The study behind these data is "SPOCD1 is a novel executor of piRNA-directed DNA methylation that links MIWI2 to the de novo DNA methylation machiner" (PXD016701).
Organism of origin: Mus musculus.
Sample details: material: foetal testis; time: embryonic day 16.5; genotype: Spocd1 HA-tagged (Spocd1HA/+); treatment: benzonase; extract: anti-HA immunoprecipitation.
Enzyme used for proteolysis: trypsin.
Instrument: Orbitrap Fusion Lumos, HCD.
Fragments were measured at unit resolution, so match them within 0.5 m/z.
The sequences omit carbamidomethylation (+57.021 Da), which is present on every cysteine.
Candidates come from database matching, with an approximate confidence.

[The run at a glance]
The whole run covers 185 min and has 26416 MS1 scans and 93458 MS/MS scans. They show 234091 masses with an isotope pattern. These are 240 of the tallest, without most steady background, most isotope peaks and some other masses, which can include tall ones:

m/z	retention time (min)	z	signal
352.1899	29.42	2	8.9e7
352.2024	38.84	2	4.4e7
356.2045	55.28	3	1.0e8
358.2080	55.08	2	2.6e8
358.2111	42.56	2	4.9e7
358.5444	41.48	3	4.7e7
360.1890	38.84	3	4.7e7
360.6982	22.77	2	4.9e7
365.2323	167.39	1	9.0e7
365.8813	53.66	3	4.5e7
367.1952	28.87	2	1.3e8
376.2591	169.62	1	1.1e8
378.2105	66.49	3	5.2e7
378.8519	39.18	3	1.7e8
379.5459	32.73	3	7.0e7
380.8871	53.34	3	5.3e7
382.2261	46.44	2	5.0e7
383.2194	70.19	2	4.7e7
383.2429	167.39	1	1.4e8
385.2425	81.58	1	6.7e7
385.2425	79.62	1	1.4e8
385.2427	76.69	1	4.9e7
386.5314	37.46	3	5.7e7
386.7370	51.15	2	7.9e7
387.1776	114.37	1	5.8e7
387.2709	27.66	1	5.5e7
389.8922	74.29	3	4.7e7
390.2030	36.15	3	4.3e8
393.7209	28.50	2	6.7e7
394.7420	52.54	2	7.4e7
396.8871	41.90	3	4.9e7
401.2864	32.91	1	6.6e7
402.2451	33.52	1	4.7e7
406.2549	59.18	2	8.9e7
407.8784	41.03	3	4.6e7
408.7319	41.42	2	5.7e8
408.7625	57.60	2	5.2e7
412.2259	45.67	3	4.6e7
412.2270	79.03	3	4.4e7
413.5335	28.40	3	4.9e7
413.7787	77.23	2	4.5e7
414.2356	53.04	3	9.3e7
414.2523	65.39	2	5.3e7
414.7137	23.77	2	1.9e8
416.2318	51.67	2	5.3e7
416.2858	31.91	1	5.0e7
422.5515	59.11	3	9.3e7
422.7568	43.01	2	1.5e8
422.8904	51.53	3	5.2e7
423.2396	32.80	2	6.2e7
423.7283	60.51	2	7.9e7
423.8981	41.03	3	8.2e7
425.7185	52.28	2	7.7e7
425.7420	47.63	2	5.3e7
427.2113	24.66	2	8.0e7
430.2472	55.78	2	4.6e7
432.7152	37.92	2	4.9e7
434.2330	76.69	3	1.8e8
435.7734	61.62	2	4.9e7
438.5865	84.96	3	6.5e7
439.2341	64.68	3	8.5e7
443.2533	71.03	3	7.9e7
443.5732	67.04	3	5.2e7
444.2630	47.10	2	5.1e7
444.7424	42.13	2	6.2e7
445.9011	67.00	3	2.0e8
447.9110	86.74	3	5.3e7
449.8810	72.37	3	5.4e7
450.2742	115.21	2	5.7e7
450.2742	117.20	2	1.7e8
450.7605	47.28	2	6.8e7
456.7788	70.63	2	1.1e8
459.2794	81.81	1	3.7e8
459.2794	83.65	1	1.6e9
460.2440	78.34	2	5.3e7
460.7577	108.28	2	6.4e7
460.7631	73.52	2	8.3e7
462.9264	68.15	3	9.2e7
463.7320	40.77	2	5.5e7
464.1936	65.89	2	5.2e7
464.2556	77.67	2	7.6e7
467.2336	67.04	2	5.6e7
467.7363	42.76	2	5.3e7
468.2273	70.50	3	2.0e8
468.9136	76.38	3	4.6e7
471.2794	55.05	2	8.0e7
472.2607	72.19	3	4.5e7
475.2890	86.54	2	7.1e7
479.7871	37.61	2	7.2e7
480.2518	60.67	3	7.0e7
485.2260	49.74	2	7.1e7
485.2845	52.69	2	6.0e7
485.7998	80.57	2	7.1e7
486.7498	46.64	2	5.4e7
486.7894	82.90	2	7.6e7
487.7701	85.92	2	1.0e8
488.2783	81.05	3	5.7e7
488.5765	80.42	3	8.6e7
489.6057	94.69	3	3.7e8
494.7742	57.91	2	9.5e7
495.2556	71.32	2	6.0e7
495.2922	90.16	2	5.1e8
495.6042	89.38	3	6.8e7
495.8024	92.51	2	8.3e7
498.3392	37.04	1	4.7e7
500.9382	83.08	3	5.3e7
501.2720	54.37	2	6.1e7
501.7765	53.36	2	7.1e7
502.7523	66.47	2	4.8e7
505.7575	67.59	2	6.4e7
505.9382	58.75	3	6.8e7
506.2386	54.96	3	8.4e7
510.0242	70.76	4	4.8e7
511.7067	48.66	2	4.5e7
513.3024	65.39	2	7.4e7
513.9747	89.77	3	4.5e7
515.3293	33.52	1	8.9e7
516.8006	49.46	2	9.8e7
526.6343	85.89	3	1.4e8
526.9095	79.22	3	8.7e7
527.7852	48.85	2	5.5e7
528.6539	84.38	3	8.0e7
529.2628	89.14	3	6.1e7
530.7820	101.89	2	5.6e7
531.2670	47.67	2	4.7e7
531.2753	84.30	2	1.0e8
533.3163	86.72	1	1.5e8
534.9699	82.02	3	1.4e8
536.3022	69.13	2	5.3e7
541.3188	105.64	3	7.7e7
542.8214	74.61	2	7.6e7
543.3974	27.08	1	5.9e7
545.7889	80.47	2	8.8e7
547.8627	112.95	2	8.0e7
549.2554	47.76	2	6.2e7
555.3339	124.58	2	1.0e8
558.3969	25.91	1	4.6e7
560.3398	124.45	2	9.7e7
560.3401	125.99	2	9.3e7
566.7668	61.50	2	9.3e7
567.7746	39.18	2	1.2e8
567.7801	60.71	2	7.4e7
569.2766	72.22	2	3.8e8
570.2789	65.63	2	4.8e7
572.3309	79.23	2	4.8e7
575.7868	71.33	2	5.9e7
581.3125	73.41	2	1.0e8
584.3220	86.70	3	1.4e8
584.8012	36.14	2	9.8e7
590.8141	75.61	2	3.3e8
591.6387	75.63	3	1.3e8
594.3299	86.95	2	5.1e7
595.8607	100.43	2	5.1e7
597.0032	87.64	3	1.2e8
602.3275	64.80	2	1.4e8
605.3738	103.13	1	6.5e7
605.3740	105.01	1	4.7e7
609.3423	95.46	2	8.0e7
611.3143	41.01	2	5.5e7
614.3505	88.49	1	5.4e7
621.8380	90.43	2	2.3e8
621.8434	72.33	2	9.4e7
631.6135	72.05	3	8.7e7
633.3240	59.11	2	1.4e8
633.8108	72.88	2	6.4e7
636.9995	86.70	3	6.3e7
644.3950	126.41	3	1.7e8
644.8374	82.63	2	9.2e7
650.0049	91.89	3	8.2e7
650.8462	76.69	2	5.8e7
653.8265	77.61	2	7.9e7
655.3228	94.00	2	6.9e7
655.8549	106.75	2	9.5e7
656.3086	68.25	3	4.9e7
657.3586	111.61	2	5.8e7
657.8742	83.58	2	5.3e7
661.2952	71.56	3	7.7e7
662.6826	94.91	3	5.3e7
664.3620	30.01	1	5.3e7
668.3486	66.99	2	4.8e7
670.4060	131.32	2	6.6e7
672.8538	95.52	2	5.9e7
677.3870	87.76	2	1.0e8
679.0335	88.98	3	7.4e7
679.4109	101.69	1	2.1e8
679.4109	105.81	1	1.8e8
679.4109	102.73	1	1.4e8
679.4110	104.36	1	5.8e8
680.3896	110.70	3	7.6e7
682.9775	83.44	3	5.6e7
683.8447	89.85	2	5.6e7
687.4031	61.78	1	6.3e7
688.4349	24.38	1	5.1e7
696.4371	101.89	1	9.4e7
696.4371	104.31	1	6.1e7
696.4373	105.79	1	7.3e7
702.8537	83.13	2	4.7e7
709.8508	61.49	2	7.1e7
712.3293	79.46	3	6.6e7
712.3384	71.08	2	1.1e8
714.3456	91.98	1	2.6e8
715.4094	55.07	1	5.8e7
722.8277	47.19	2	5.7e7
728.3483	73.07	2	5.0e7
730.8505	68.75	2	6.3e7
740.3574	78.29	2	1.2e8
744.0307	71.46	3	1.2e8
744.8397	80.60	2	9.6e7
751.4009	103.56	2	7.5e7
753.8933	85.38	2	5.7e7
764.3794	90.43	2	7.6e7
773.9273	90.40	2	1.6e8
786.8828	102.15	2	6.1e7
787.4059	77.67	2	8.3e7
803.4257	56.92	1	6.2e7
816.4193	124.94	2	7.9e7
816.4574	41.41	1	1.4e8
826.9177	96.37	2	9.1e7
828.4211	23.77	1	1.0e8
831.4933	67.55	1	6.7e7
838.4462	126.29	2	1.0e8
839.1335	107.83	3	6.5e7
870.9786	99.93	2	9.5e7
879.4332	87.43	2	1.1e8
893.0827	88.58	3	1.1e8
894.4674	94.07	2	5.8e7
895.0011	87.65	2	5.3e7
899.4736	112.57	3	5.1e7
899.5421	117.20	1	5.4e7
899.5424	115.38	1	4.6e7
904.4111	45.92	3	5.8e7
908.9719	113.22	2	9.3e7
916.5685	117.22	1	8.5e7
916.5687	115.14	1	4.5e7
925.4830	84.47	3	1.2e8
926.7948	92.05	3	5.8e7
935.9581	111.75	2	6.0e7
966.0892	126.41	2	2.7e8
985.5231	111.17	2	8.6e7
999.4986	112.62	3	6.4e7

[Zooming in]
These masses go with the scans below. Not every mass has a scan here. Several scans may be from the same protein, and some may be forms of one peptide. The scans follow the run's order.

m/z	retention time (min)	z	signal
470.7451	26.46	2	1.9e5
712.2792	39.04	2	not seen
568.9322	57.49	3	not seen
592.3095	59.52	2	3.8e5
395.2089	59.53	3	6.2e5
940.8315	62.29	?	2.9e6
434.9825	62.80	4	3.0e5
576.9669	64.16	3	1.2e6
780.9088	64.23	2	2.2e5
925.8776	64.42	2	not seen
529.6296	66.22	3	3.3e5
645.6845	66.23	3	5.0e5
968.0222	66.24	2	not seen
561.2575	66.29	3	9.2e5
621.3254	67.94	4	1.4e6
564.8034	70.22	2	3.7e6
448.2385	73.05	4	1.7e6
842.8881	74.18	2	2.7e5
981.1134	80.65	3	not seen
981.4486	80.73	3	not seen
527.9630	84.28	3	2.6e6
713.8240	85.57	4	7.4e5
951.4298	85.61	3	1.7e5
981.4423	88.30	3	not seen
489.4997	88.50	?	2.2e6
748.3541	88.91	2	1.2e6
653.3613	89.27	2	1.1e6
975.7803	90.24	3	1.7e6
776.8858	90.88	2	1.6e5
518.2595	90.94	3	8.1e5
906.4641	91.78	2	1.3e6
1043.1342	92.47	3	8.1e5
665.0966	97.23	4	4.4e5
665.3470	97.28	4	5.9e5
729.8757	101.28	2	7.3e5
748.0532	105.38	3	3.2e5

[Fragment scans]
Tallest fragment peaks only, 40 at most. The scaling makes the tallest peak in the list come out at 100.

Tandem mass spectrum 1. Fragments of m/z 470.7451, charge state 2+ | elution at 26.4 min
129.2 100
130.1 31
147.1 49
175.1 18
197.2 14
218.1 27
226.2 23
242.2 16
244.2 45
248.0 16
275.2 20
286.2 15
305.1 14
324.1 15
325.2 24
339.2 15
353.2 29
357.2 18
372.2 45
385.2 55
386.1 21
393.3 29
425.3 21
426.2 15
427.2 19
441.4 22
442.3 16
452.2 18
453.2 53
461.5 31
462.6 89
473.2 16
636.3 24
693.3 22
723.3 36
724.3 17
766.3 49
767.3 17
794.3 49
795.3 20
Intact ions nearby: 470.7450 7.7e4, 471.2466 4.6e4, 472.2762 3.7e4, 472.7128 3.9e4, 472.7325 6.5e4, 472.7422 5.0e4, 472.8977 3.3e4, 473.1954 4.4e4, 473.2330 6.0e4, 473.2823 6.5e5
Marked peaks: 147.1 y1; 218.1 y2; 305.1 y3; 357.2 y7++; 473.2 b5; 636.3 b6; 723.3 b7; 794.3 b8; 129.2 a1 or y1-H2O; 461.5 p-H2O++; 462.6 p-NH3++; 724.3 b7 M+1; 795.3 b8 M+1
Candidate peptides:
1. RAASSYSAK, 0.99

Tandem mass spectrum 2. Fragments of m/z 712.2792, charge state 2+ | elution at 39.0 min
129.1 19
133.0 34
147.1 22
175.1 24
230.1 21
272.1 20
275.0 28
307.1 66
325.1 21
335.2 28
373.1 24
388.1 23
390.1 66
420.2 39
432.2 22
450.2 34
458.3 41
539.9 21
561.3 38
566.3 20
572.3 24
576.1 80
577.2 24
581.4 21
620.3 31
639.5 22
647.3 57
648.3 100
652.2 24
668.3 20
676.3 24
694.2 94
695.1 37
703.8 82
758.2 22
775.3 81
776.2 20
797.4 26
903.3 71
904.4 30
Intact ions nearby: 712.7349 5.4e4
Marked peaks: 175.1 y1; 272.1 y2; 432.2 y3; 576.1 y5; 647.3 y6; 775.3 y7; 388.1 y7++; 903.3 y8; 275.0 b2; 390.1 b3; 758.2 y7-NH3; 566.3 y10-H2O++; 373.1 b3-NH3; 133.0 a1; 577.2 y5 M+1; 776.2 y7 M+1; 904.4 y8 M+1
Candidate peptides:
1. CNDMQQAGSCPR, 0.99

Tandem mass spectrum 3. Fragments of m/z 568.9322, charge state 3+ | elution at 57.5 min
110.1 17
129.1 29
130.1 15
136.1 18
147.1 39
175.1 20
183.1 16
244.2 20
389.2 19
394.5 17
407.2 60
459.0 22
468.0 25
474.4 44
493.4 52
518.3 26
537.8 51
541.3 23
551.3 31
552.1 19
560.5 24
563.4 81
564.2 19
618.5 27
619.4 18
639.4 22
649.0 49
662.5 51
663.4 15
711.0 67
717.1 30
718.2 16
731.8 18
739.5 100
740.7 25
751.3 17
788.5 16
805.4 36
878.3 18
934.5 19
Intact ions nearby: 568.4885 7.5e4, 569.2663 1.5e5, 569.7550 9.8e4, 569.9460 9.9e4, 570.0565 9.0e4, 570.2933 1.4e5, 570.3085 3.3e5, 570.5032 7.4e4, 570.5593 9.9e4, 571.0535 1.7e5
Marked peaks: 175.1 y1; 618.5 y5; 662.5 y11++; 711.0 y12++; 474.4 y12+++; 739.5 y13++; 493.4 y13+++; 129.1 b2; 244.2 y2-H2O; 563.4 p-H2O+++
Candidate peptides:
1. AGVGPSCDDEVDLKSR, 0.90

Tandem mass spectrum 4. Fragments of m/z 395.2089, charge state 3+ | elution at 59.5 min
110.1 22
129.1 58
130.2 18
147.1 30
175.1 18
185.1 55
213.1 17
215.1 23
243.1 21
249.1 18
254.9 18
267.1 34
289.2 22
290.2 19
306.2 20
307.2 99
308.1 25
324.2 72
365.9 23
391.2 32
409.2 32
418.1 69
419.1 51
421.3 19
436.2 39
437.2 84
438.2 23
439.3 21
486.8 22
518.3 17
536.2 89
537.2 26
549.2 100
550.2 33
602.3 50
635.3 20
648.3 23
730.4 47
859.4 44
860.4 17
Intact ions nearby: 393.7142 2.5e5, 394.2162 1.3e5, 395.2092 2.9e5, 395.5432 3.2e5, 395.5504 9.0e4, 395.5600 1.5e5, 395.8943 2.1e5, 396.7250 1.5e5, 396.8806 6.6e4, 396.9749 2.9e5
Marked peaks: 147.1 y1; 307.2 y2; 436.2 y3; 549.2 y4; 648.3 y5; 267.1 b2; 324.2 b3; 437.2 b4; 536.2 b5; 635.3 b6; 129.1 y1-H2O; 289.2 y2-H2O; 249.1 b2-H2O; 306.2 b3-H2O; 518.3 b5-H2O; 365.9 b7-H2O++ or y6-NH3++; 730.4 b7-H2O or y6-NH3; 110.1 immonium H; 438.2 b4 M+1; 537.2 b5 M+1; 550.2 y4 M+1
Candidate peptides:
1. EHGIVVLECK, 0.99

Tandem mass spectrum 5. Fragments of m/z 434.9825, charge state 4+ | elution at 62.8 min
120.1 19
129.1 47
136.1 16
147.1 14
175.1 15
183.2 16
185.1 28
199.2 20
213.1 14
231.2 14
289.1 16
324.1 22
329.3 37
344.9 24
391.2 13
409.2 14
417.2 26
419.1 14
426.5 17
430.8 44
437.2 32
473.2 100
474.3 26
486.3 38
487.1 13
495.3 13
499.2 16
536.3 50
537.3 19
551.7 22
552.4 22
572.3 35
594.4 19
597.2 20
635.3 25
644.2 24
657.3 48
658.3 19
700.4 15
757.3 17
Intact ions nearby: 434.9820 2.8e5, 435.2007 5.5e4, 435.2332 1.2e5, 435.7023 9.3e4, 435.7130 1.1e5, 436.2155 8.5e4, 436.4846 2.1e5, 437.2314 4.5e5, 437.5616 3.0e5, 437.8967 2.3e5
Relative to scan 4, the neutral mass is about 553.30 Da heavier. Shared peaks include scan 4's b3, b4, b5 and b6. Moved by the same mass: scan 4's y1 to 700.4 (y6 here).
Marked peaks: 175.1 y1; 473.2 y4; 572.3 y5; 700.4 y6; 495.3 y8++; 551.7 y9++; 324.1 b3; 437.2 b4; 536.3 b5; 635.3 b6; 419.1 b4-H2O; 474.3 y4 M+1; 537.3 b5 M+1
Candidate peptides:
1. EHGIVVLECKVPNSR, 0.99

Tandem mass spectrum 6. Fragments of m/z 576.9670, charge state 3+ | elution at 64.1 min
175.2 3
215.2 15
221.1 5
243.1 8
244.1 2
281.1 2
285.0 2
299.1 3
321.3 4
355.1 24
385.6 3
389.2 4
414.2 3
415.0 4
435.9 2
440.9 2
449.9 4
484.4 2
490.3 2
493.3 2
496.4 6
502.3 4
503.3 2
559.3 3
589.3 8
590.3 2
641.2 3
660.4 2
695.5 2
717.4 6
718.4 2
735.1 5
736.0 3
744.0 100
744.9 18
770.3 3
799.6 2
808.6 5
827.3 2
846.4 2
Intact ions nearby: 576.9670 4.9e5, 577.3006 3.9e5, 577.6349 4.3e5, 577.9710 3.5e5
Marked peaks: 175.2 y1; 389.2 y3; 502.3 y4; 660.4 y6; 717.4 y7; 846.4 y8; 695.5 y14++; 744.0 y15++; 243.1 b2; 215.2 a2; 503.3 y4 M+1; 718.4 y7 M+1
Candidate peptides:
1. LEPGRGASDEGASLTLR, 0.99

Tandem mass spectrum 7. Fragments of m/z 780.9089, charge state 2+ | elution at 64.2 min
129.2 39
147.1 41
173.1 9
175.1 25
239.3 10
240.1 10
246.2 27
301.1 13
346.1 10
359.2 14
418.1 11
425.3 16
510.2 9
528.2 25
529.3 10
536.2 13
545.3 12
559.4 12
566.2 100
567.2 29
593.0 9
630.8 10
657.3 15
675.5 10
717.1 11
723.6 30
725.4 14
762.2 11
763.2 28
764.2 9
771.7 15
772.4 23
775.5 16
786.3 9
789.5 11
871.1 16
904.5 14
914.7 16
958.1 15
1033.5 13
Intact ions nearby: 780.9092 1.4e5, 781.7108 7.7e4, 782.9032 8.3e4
Marked peaks: 147.1 y1; 246.2 y2; 359.2 y3; 559.4 y5; 775.5 y7; 904.5 y8; 1033.5 y9; 630.8 y11++; 723.6 y13++; 173.1 b2; 301.1 b3; 528.2 b5; 657.3 b6; 786.3 b7; 545.3 b10++; 129.2 y1-H2O; 510.2 b5-H2O; 529.3 b5 M+1
Candidate peptides:
1. DGQKVEESESLIVK, 0.99

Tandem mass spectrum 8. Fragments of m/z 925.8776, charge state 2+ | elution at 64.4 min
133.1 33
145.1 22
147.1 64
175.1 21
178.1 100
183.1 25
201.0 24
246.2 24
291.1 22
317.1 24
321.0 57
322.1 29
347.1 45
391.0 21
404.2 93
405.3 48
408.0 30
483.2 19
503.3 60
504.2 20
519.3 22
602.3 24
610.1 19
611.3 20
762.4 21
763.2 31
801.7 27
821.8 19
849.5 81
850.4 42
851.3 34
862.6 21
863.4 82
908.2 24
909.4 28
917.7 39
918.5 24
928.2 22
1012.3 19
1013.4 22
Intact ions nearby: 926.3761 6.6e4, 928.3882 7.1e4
Marked peaks: 175.1 y1; 246.2 y2; 347.1 y3; 404.2 y4; 503.3 y5; 602.3 y6; 762.4 y7; 849.5 y8; 321.0 b2; 408.0 b3; 610.1 b5; 133.1 a1; 917.7 p-NH3++; 504.2 y5 M+1; 850.4 y8 M+1
Candidate peptides:
1. CCSSDAGTYSCVVGTAR, 0.99

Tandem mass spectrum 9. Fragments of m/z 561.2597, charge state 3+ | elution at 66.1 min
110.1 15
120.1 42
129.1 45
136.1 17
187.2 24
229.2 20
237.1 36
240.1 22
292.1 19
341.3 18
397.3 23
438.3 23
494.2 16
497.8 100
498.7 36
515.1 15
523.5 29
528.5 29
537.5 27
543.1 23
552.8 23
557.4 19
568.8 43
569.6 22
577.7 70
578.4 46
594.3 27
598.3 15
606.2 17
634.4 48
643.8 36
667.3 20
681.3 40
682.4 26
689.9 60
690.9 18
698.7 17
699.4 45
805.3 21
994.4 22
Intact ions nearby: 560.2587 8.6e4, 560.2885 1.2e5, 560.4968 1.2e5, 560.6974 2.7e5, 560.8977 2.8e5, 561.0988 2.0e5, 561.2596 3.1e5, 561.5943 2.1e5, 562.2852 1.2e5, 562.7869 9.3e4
Marked peaks: 598.3 y4; 994.4 y8; 497.8 y8++; 577.7 y9++; 634.4 y10++; 698.7 y11++; 187.2 b2; 528.5 b5; 543.1 b10++; 397.3 b4-H2O; 136.1 immonium Y
Candidate peptides:
1. EGVELCPGNKYEMR, 0.90

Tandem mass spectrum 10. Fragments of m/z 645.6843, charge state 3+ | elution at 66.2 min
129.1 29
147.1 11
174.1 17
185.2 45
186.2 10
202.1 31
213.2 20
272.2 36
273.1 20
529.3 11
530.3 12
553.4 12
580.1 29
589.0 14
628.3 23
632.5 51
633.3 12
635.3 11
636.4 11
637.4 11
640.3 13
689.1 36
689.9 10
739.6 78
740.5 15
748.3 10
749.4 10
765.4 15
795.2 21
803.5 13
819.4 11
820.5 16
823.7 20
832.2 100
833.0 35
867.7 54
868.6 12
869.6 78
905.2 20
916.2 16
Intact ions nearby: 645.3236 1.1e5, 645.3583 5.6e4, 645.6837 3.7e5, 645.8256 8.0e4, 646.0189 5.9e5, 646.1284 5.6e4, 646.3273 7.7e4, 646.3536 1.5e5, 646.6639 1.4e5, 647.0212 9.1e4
Marked peaks: 272.2 y2; 529.3 y4; 628.3 y5; 765.4 y6; 553.4 y9++; 589.0 y10++; 632.5 y11++; 689.1 y12++; 739.6 y13++; 803.5 y14++; 832.2 y15++; 867.7 y16++; 202.1 b2; 748.3 y6-NH3; 580.1 y10-H2O++; 174.1 a2
Candidate peptides:
1. NSAGQTLSAVQLHVKEPR, 0.99

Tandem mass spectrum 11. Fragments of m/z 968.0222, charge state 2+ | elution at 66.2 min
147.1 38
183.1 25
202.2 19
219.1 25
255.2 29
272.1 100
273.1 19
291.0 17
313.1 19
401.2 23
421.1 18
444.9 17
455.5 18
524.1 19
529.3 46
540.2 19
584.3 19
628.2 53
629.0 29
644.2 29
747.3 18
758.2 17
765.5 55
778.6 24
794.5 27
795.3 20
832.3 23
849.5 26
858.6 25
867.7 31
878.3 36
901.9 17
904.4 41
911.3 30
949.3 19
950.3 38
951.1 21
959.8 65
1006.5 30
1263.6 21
The same neutral mass as scan 10, in a different charge state and at about the same time. Shared peaks include scan 10's b2, y2, y4, y5, y6 and y16++.
Marked peaks: 272.1 y2; 401.2 y3; 529.3 y4; 628.2 y5; 765.5 y6; 878.3 y7; 1006.5 y8; 1263.6 y11; 867.7 y16++; 202.2 b2; 747.3 y6-H2O; 794.5 y14-H2O++; 858.6 y16-H2O++; 313.1 b4-NH3; 644.2 a7; 255.2 b3-H2O or y2-NH3; 832.3 y15++ or b16++; 911.3 y17++ or b10-H2O; 959.8 p-NH3++
Candidate peptides:
1. NSAGQTLSAVQLHVKEPR, 0.99

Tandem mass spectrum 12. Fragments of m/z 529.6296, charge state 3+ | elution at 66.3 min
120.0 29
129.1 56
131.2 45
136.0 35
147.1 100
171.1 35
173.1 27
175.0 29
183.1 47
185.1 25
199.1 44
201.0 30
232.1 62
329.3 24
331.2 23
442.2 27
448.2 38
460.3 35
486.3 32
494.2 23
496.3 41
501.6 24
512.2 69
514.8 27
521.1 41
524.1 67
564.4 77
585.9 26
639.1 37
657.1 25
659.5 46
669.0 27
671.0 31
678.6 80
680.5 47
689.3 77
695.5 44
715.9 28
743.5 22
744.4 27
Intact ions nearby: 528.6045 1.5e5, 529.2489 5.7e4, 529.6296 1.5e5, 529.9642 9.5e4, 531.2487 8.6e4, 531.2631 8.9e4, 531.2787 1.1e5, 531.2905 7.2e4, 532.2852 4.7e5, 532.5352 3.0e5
Marked peaks: 175.0 y1; 232.1 y2; 460.3 y4; 585.9 y10++; 659.5 y11++; 564.4 b9++; 678.6 b11++; 442.2 y4-H2O; 120.0 immonium F
Candidate peptides:
1. LRFTRPLQDVEGR, 0.90

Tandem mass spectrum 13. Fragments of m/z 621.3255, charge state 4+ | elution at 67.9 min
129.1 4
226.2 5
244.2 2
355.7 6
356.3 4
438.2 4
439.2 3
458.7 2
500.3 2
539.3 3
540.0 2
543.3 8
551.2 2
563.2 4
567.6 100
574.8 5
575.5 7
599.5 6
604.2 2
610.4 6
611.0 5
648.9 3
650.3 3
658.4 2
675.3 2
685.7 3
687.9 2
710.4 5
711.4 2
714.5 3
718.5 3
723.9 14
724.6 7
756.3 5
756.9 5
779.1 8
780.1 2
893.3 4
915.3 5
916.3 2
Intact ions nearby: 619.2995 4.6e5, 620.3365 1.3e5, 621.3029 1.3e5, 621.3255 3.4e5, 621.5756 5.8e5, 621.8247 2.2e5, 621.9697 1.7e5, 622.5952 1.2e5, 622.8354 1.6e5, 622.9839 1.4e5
Marked peaks: 244.2 y2; 500.3 y5; 710.4 y7; 574.8 y11++; 915.3 y17++; 723.9 y20+++; 539.3 b5; 129.1 y1-H2O; 226.2 y2-H2O; 711.4 y7 M+1
Candidate peptides:
1. ESPPQDPDENPKPVLEPLKGAPK, 0.90

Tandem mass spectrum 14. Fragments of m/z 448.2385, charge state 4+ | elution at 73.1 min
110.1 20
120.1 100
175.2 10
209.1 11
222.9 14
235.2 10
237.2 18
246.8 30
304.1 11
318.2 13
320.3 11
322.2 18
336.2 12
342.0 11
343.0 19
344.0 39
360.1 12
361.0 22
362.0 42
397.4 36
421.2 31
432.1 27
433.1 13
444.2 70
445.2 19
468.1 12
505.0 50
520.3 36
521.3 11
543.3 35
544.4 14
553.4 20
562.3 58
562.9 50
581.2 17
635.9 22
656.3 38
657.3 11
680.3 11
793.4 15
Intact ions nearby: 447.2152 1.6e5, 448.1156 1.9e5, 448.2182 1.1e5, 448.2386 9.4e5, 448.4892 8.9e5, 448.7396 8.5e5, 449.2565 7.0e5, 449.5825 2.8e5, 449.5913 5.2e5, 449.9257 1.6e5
Marked peaks: 175.2 y1; 444.2 y4; 543.3 y5; 656.3 y6; 793.4 y7; 397.4 y7++; 505.0 y10++; 562.3 y11++; 635.9 y12++; 322.2 b3; 421.2 b4; 520.3 b5; 553.4 y11-H2O++; 304.1 b3-H2O; 110.1 immonium H; 120.1 immonium F; 445.2 y4 M+1; 521.3 b5 M+1; 544.4 y5 M+1; 657.3 y6 M+1
Candidate peptides:
1. SPHVVFN(+0.98)GSAHLVPTAR, 0.90

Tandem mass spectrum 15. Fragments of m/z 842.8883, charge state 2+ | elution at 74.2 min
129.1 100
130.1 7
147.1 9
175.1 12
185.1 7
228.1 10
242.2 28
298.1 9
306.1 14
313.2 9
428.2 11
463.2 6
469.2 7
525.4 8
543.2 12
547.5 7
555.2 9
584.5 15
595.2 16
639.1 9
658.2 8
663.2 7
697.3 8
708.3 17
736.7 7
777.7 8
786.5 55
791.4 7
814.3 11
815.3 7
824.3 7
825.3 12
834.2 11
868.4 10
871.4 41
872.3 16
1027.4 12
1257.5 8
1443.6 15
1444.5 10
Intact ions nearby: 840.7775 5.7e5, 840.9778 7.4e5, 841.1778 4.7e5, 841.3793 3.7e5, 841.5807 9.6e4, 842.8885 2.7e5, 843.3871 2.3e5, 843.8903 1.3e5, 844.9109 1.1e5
Marked peaks: 175.1 y1; 306.1 y2; 595.2 y4; 708.3 y5; 871.4 y6; 1027.4 y8; 1257.5 y10; 1443.6 y12; 786.5 y13++; 242.2 b2; 313.2 b3; 428.2 b4; 543.2 b5; 658.2 b6; 814.3 b8; 697.3 b7-H2O; 834.2 p-H2O++; 815.3 b8 M+1; 872.3 y6 M+1; 1444.5 y12 M+1
Candidate peptides:
1. LKADDDGVYLCEMR, 0.99

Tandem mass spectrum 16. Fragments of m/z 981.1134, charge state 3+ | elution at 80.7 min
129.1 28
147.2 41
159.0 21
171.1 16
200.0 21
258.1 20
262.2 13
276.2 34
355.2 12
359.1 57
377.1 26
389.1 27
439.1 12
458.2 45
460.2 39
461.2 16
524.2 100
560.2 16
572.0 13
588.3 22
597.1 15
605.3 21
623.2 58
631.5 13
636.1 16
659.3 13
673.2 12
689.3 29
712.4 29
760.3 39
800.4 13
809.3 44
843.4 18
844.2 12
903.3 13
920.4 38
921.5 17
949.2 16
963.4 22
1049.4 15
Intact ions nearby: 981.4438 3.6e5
Marked peaks: 147.2 y1; 276.2 y2; 389.1 y3; 460.2 y4; 588.3 y5; 689.3 y6; 760.3 y7; 920.4 y8; 1049.4 y9; 171.1 b2; 712.4 b7; 843.4 b8; 129.1 y1-H2O; 258.1 y2-H2O; 903.3 y8-NH3; 461.2 y4 M+1; 844.2 b8 M+1; 921.5 y8 M+1
Candidate peptides:
1. AVIKNADMSEEM(+15.99)QQDSVECATQALEK, 0.90
2. AVIKNADM(+15.99)SEEMQQDSVECATQALEK, 0.10
Positional isomers that this scan does not fully resolve.

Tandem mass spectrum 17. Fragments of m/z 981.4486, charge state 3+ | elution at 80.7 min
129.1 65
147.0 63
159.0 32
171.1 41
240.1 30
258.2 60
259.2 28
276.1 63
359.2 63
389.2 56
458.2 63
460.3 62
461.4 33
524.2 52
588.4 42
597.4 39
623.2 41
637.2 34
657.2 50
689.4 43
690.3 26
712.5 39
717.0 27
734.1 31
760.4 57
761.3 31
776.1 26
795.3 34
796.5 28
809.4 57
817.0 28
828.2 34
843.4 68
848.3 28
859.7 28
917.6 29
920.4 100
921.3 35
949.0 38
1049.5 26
Marked peaks: 147.0 y1; 276.1 y2; 389.2 y3; 460.3 y4; 588.4 y5; 689.4 y6; 760.4 y7; 920.4 y8; 1049.5 y9; 171.1 b2; 597.4 b6; 712.5 b7; 843.4 b8; 690.3 y6 M+1; 761.3 y7 M+1; 921.3 y8 M+1
Candidate peptides:
1. AVIKNADMSEEM(+15.99)QQDSVECATQALEK as its M+1 isotope, 0.85
2. AVIKNADM(+15.99)SEEMQQDSVECATQALEK as its M+1 isotope, 0.15
Positional isomers that this scan does not fully resolve.

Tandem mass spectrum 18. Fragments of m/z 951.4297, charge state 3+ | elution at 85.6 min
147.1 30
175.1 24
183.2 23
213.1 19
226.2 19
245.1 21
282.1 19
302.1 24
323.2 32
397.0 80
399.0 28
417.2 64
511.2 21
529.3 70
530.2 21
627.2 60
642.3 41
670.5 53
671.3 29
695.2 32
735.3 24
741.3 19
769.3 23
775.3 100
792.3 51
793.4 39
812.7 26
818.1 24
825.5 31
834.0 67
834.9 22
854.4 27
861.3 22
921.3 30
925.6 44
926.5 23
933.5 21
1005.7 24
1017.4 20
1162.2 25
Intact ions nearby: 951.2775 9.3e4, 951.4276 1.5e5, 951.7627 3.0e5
Marked peaks: 175.1 y1; 529.3 y5; 642.3 y6; 741.3 y7; 854.4 y8; 818.1 y15++; 861.3 y16++; 1005.7 y18++; 1162.2 y21++; 812.7 y22+++; 302.1 b3; 417.2 b4; 627.2 b6; 399.0 b4-H2O; 775.3 y21+++ or b21+++; 925.6 y9 or y17++
Candidate peptides:
1. DGEDLPDTCQSSCGHMHALVLPGVTR, 0.99

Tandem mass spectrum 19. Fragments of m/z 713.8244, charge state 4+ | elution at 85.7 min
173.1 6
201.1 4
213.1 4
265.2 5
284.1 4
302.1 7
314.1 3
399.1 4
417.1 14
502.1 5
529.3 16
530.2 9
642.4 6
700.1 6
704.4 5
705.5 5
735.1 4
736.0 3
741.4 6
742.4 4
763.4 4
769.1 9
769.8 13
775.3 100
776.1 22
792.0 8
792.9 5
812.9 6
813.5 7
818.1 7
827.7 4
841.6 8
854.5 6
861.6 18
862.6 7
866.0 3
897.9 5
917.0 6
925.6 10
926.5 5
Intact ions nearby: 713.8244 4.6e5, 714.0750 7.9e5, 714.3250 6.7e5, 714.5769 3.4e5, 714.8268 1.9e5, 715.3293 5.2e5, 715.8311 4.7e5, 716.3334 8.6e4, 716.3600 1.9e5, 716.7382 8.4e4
The same neutral mass as scan 18, at another charge and at about the same time. Recurring here: scan 18's b3, b4, y5, y6, y7, y8, y15++ and y16++.
Marked peaks: 529.3 y5; 265.2 y5++; 642.4 y6; 741.4 y7; 854.5 y8; 925.6 y9; 818.1 y15++; 861.6 y16++; 173.1 b2; 302.1 b3; 417.1 b4; 284.1 b3-H2O; 399.1 b4-H2O; 775.3 y21+++ or b21+++; 926.5 y9 M+1
Candidate peptides:
1. DGEDLPDTCQSSCGHMHALVLPGVTR, 0.90

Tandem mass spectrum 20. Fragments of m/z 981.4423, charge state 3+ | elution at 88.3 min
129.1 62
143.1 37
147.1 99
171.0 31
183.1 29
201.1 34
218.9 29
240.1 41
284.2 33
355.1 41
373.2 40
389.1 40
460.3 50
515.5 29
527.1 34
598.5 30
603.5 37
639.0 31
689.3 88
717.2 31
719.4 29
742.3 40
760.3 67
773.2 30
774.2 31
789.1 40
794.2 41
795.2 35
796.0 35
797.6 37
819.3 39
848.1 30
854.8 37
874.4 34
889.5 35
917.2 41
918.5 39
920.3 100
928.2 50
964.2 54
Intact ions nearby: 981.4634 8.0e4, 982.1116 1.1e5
Against scan 16, the neutral mass is about 0.99 Da heavier. Recurring here: scan 16's b2, y1, y3, y4, y6, y7 and y8.
Marked peaks: 147.1 y1; 389.1 y3; 460.3 y4; 689.3 y6; 760.3 y7; 920.3 y8; 171.0 b2; 284.2 b3; 603.5 b11++; 854.8 b15++; 129.1 y1-H2O; 143.1 a2
Candidate peptides:
1. AVIKN(+0.98)ADM(+15.99)SEEMQQDSVECATQALEK, 0.60
2. AVIKN(+0.98)ADMSEEM(+15.99)QQDSVECATQALEK, 0.15
Positional isomers that this scan does not fully resolve.

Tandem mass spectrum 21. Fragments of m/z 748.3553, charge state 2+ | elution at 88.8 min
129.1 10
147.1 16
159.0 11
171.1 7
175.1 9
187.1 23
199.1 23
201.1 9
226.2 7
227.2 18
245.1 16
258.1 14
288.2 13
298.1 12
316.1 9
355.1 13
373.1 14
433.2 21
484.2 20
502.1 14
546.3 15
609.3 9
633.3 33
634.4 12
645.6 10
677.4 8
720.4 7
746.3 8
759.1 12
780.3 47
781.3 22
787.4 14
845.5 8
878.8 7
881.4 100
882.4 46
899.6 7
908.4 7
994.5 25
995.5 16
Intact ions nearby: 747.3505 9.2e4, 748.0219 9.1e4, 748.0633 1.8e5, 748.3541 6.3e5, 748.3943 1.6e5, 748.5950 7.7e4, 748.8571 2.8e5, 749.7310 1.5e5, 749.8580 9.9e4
Marked peaks: 175.1 y1; 433.2 y4; 546.3 y5; 633.3 y6; 780.3 y7; 881.4 y8; 994.5 y9; 316.1 b3; 373.1 b4; 502.1 b5; 227.2 b2-H2O; 298.1 b3-H2O; 355.1 b4-H2O; 484.2 b5-H2O; 845.5 b8-H2O; 288.2 a3; 245.1 b2 or y2-NH3; 634.4 y6 M+1; 781.3 y7 M+1; 882.4 y8 M+1; 995.5 y9 M+1
Candidate peptides:
1. EDAGEITFSLGNSR, 0.99

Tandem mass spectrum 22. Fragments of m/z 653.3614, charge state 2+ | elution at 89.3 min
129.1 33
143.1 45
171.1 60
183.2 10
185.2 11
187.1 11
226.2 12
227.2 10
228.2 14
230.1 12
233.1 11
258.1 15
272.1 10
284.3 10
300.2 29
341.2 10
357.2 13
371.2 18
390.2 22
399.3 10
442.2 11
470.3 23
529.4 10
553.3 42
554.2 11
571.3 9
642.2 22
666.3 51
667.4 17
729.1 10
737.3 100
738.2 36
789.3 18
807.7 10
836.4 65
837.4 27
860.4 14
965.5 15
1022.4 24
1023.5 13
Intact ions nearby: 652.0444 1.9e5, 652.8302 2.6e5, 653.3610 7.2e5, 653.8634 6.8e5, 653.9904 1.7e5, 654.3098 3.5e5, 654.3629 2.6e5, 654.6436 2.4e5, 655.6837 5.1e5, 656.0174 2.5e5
Marked peaks: 390.2 y4; 553.3 y5; 666.3 y6; 737.3 y7; 836.4 y8; 965.5 y9; 1022.4 y10; 171.1 b2; 284.3 b3; 341.2 b4; 470.3 b5; 228.2 y2-H2O; 143.1 a2; 442.2 a5; 554.2 y5 M+1; 667.4 y6 M+1; 738.2 y7 M+1; 837.4 y8 M+1; 1023.5 y10 M+1
Candidate peptides:
1. AVLGEVALYSGAR, 0.99

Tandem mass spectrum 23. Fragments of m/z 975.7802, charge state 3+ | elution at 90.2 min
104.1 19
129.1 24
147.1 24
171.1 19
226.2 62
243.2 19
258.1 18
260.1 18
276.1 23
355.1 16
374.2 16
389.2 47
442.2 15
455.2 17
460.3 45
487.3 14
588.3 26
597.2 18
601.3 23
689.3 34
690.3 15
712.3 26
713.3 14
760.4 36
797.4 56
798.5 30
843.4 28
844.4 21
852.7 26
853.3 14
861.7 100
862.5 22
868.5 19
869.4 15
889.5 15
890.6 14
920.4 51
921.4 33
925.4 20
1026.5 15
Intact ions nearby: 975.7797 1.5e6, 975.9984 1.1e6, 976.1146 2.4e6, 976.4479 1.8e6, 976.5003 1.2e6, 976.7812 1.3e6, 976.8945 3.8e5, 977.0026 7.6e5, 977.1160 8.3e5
Against scan 16, the neutral mass is about 16.00 Da lighter. The peaks in common include scan 16's y1, y2, y3, y4, y5, y6, y7 and y8.
Marked peaks: 147.1 y1; 276.1 y2; 389.2 y3; 460.3 y4; 588.3 y5; 689.3 y6; 760.4 y7; 920.4 y8; 171.1 b2; 597.2 b6; 712.3 b7; 843.4 b8; 889.5 b16++; 129.1 y1-H2O; 258.1 y2-H2O; 442.2 y4-H2O; 104.1 immonium M; 690.3 y6 M+1; 713.3 b7 M+1; 921.4 y8 M+1
Candidate peptides:
1. AVIKNADMSEEMQQDSVECATQALEK, 0.99

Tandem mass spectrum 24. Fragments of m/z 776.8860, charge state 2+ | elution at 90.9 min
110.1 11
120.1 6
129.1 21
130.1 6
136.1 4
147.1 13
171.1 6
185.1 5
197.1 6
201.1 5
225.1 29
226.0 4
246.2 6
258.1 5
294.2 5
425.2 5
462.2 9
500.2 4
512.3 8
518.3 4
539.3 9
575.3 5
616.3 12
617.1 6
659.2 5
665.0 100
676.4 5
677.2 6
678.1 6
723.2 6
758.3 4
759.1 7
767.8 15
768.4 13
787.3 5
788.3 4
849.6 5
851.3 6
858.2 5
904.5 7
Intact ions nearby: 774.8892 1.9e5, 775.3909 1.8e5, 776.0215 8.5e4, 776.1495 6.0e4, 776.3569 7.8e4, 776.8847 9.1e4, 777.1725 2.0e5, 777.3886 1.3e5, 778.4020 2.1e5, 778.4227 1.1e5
Marked peaks: 147.1 y1; 425.2 y3; 539.3 y9++; 616.3 y11++; 665.0 y12++; 225.1 b2; 129.1 y1-H2O; 197.1 a2; 767.8 p-H2O++; 120.1 immonium F
Candidate peptides:
1. HSPPGPPVMVEMFK, 0.99

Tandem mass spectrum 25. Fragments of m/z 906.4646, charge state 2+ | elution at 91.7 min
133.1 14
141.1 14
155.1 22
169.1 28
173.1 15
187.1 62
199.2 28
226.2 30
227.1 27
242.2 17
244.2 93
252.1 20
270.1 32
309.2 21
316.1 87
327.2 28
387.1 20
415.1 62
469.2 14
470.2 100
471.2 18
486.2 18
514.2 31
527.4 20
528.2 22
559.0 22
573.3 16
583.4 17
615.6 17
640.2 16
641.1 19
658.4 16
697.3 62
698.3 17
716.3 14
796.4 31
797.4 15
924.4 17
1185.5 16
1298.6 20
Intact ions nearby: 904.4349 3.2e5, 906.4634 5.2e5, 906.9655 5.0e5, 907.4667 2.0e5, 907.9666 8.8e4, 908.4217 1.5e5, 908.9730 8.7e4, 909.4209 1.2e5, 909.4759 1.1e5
Marked peaks: 244.2 y2; 470.2 y4; 583.4 y5; 640.2 y6; 697.3 y7; 796.4 y8; 924.4 y9; 1185.5 y11; 1298.6 y12; 187.1 b2; 316.1 b3; 415.1 b4; 514.2 b5; 226.2 y2-H2O; 169.1 b2-H2O; 387.1 a4; 486.2 a5; 471.2 y4 M+1; 698.3 y7 M+1; 797.4 y8 M+1
Candidate peptides:
1. GEEVVLTCQVGGLPEPK, 0.99

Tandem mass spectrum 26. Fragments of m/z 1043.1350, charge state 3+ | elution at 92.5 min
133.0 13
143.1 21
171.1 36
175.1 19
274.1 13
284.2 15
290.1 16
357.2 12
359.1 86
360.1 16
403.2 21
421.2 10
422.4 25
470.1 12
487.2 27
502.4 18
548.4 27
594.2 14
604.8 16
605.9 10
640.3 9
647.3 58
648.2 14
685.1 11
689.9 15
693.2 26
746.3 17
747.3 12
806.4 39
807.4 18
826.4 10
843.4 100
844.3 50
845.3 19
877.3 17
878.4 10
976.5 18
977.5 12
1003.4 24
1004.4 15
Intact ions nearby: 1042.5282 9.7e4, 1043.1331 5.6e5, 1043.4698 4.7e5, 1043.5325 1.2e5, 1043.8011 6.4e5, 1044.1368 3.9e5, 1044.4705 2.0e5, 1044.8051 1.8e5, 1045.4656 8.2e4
Marked peaks: 175.1 y1; 359.1 y3; 487.2 y4; 647.3 y5; 746.3 y6; 843.4 y7; 422.4 y7++; 1003.4 y8; 502.4 y8++; 171.1 b2; 284.2 b3; 806.4 b7; 877.3 b8; 976.5 b9; 689.9 b12++; 143.1 a2; 826.4 b14++ or y7-NH3; 360.1 y3 M+1; 648.2 y5 M+1; 807.4 b7 M+1; 844.3 y7 M+1; 878.4 b8 M+1; 977.5 b9 M+1; 1004.4 y8 M+1
Candidate peptides:
1. AVLPCQHAVLCELCAEGSECPVCQPSR, 0.99

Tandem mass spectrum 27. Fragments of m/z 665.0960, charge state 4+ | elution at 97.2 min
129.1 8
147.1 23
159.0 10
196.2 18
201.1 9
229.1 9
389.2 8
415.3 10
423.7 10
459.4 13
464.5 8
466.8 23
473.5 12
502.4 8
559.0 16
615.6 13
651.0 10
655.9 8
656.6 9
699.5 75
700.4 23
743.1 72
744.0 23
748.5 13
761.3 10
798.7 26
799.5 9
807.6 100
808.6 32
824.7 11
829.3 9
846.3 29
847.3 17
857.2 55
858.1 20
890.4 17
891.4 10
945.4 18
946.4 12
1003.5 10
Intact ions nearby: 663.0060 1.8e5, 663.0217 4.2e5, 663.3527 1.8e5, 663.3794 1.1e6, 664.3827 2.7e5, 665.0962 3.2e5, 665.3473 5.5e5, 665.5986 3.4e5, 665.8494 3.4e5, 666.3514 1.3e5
Marked peaks: 389.2 y3; 761.3 y6; 890.4 y7; 1003.5 y8; 502.4 y8++; 559.0 y9++; 615.6 y10++; 651.0 y11++; 699.5 y12++; 466.8 y12+++; 743.1 y13++; 807.6 y14++; 857.2 y15++; 824.7 y22+++; 846.3 b7; 423.7 b7++; 945.4 b8; 473.5 b8++; 829.3 b7-NH3; 159.0 immonium W; 847.3 b7 M+1; 891.4 y7 M+1; 946.4 b8 M+1
Candidate peptides:
1. WTKDGEEVVESPALLLEKEDTIR, 0.99

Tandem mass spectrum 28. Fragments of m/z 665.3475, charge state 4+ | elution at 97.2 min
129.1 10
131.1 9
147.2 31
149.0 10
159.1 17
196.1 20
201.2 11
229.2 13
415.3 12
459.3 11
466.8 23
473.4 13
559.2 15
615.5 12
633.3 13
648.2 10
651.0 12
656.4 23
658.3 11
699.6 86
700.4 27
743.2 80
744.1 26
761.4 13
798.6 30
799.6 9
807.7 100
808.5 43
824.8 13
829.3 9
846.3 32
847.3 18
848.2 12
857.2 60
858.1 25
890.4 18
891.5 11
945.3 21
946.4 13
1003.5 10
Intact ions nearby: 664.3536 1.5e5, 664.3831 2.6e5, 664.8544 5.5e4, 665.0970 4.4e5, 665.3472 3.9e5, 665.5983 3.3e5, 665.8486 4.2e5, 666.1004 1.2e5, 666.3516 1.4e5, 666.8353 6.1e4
Marked peaks: 633.3 y5; 761.4 y6; 890.4 y7; 1003.5 y8; 615.5 y10++; 651.0 y11++; 699.6 y12++; 466.8 y12+++; 743.2 y13++; 807.7 y14++; 857.2 y15++; 846.3 b7; 945.3 b8; 473.4 b8++; 829.3 b7-NH3; 159.1 immonium W; 847.3 b7 M+1; 891.5 y7 M+1; 946.4 b8 M+1
Candidate peptides:
1. WTKDGEEVVESPALLLEKEDTIR as its M+1 isotope, 0.99

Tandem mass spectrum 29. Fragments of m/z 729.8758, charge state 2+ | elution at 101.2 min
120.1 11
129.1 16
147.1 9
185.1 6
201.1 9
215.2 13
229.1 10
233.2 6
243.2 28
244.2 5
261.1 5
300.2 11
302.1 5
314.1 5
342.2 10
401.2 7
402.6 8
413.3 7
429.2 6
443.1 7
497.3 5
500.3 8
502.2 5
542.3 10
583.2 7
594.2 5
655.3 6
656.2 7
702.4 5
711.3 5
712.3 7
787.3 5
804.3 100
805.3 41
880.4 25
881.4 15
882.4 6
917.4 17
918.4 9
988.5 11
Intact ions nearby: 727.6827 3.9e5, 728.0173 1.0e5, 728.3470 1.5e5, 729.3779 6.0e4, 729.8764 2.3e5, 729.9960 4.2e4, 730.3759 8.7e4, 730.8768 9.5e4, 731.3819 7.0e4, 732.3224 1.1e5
Marked peaks: 594.2 y4; 804.3 y6; 402.6 y6++; 917.4 y7; 988.5 y8; 243.2 b2; 342.2 b3; 542.3 b5; 655.3 b6; 787.3 y6-NH3; 215.2 a2; 314.1 a3; 805.3 y6 M+1; 918.4 y7 M+1
Candidate peptides:
1. LEVEALPLQMCR, 0.99

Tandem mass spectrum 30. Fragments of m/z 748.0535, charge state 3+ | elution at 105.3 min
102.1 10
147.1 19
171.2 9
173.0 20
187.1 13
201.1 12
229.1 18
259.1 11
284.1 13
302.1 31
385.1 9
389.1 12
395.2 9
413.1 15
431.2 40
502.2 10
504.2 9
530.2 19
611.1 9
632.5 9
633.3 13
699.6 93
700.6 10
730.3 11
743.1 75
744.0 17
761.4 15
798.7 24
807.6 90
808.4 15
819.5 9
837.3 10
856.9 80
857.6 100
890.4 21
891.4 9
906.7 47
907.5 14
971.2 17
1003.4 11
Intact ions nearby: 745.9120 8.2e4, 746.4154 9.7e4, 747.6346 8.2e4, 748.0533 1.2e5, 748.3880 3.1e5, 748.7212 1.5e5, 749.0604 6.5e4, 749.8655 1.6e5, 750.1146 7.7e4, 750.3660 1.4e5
Against scan 27, this peptide measures about 415.22 Da lighter. The peaks in common include that scan's y3, y6, y7, y8, y12++, y13++, y14++ and y15++. Shifted by that mass: scan 27's b7 to 431.2 (b4 here), b8 to 530.2 (b5 here).
Marked peaks: 389.1 y3; 504.2 y4; 633.3 y5; 761.4 y6; 890.4 y7; 1003.4 y8; 699.6 y12++; 743.1 y13++; 807.6 y14++; 856.9 y15++; 906.7 y16++; 971.2 y17++; 173.0 b2; 302.1 b3; 431.2 b4; 530.2 b5; 284.1 b3-H2O; 413.1 b4-H2O; 730.3 a7; 502.2 a5 or y8++; 891.4 y7 M+1
Candidate peptides:
1. DGEEVVESPALLLEKEDTIR, 0.99

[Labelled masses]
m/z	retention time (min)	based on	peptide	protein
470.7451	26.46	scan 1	RAASSYSAK	Vars1
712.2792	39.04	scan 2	CNDMQQAGSCPR	Unk
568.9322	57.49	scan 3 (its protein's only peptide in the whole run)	AGVGPSCDDEVDLKSR	Fto (rests on one peptide)
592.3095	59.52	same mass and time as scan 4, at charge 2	EHGIVVLECK	Obsl1
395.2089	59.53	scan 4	EHGIVVLECK	Obsl1
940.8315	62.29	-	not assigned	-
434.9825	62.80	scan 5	EHGIVVLECKVPNSR	Obsl1
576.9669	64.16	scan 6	LEPGRGASDEGASLTLR	Obsl1
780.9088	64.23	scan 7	DGQKVEESESLIVK	Obsl1
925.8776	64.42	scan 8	CCSSDAGTYSCVVGTAR	Obsl1
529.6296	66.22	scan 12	LRFTRPLQDVEGR	Obsl1
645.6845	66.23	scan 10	NSAGQTLSAVQLHVKEPR	Obsl1
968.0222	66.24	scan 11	NSAGQTLSAVQLHVKEPR	Obsl1
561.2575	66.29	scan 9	EGVELCPGNKYEMR	a variant or close relative of Obsl1
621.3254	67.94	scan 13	ESPPQDPDENPKPVLEPLKGAPK	Obsl1
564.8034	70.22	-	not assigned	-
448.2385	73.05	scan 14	SPHVVFN(+0.98)GSAHLVPTAR	Obsl1
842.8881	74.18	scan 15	LKADDDGVYLCEMR	Obsl1
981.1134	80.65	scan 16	AVIKNADMSEEM(+15.99)QQDSVECATQALEK (site uncertain)	Dynll1
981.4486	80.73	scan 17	AVIKNADMSEEM(+15.99)QQDSVECATQALEK as its M+1 isotope (site uncertain)	Dynll1
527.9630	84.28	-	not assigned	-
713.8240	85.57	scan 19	DGEDLPDTCQSSCGHMHALVLPGVTR	Obsl1
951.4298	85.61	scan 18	DGEDLPDTCQSSCGHMHALVLPGVTR	Obsl1
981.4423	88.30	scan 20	AVIKN(+0.98)ADM(+15.99)SEEMQQDSVECATQALEK (uncertain)	Dynll1, if the peptide is right
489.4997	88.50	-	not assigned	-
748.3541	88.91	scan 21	EDAGEITFSLGNSR	Obsl1
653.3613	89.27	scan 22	AVLGEVALYSGAR	Vars1
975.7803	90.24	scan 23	AVIKNADMSEEMQQDSVECATQALEK	Dynll1
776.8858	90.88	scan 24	HSPPGPPVMVEMFK	Obsl1
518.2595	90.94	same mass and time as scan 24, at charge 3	HSPPGPPVMVEMFK	Obsl1
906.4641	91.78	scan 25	GEEVVLTCQVGGLPEPK	Obsl1
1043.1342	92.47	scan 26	AVLPCQHAVLCELCAEGSECPVCQPSR	Unk
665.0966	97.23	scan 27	WTKDGEEVVESPALLLEKEDTIR	Obsl1
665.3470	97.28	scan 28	WTKDGEEVVESPALLLEKEDTIR as its M+1 isotope	Obsl1
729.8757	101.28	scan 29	LEVEALPLQMCR	Obsl1
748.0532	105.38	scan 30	DGEEVVESPALLLEKEDTIR	Obsl1

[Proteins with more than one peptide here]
- Scans 1 and 22: 2 peptides of Valine--tRNA ligase (Vars1, Q9Z1Q9). These scans cover residues 202-214 and 1221-1229 of its 1263 residues.
- Scans 2 and 26: 2 peptides of RING finger protein unkempt homolog (Unk, Q8BL48). These scans cover residues 299-310 and 778-804 of its 810 residues.
- Scans 4, 5, 6, 7, 8, 9, 10, 11, 12, 13, 14, 15, 18, 19, 21, 24, 25, 27, 28, 29 and 30: 18 peptides of Obscurin-like protein 1 (Obsl1, D3YYU8) or of its close relatives.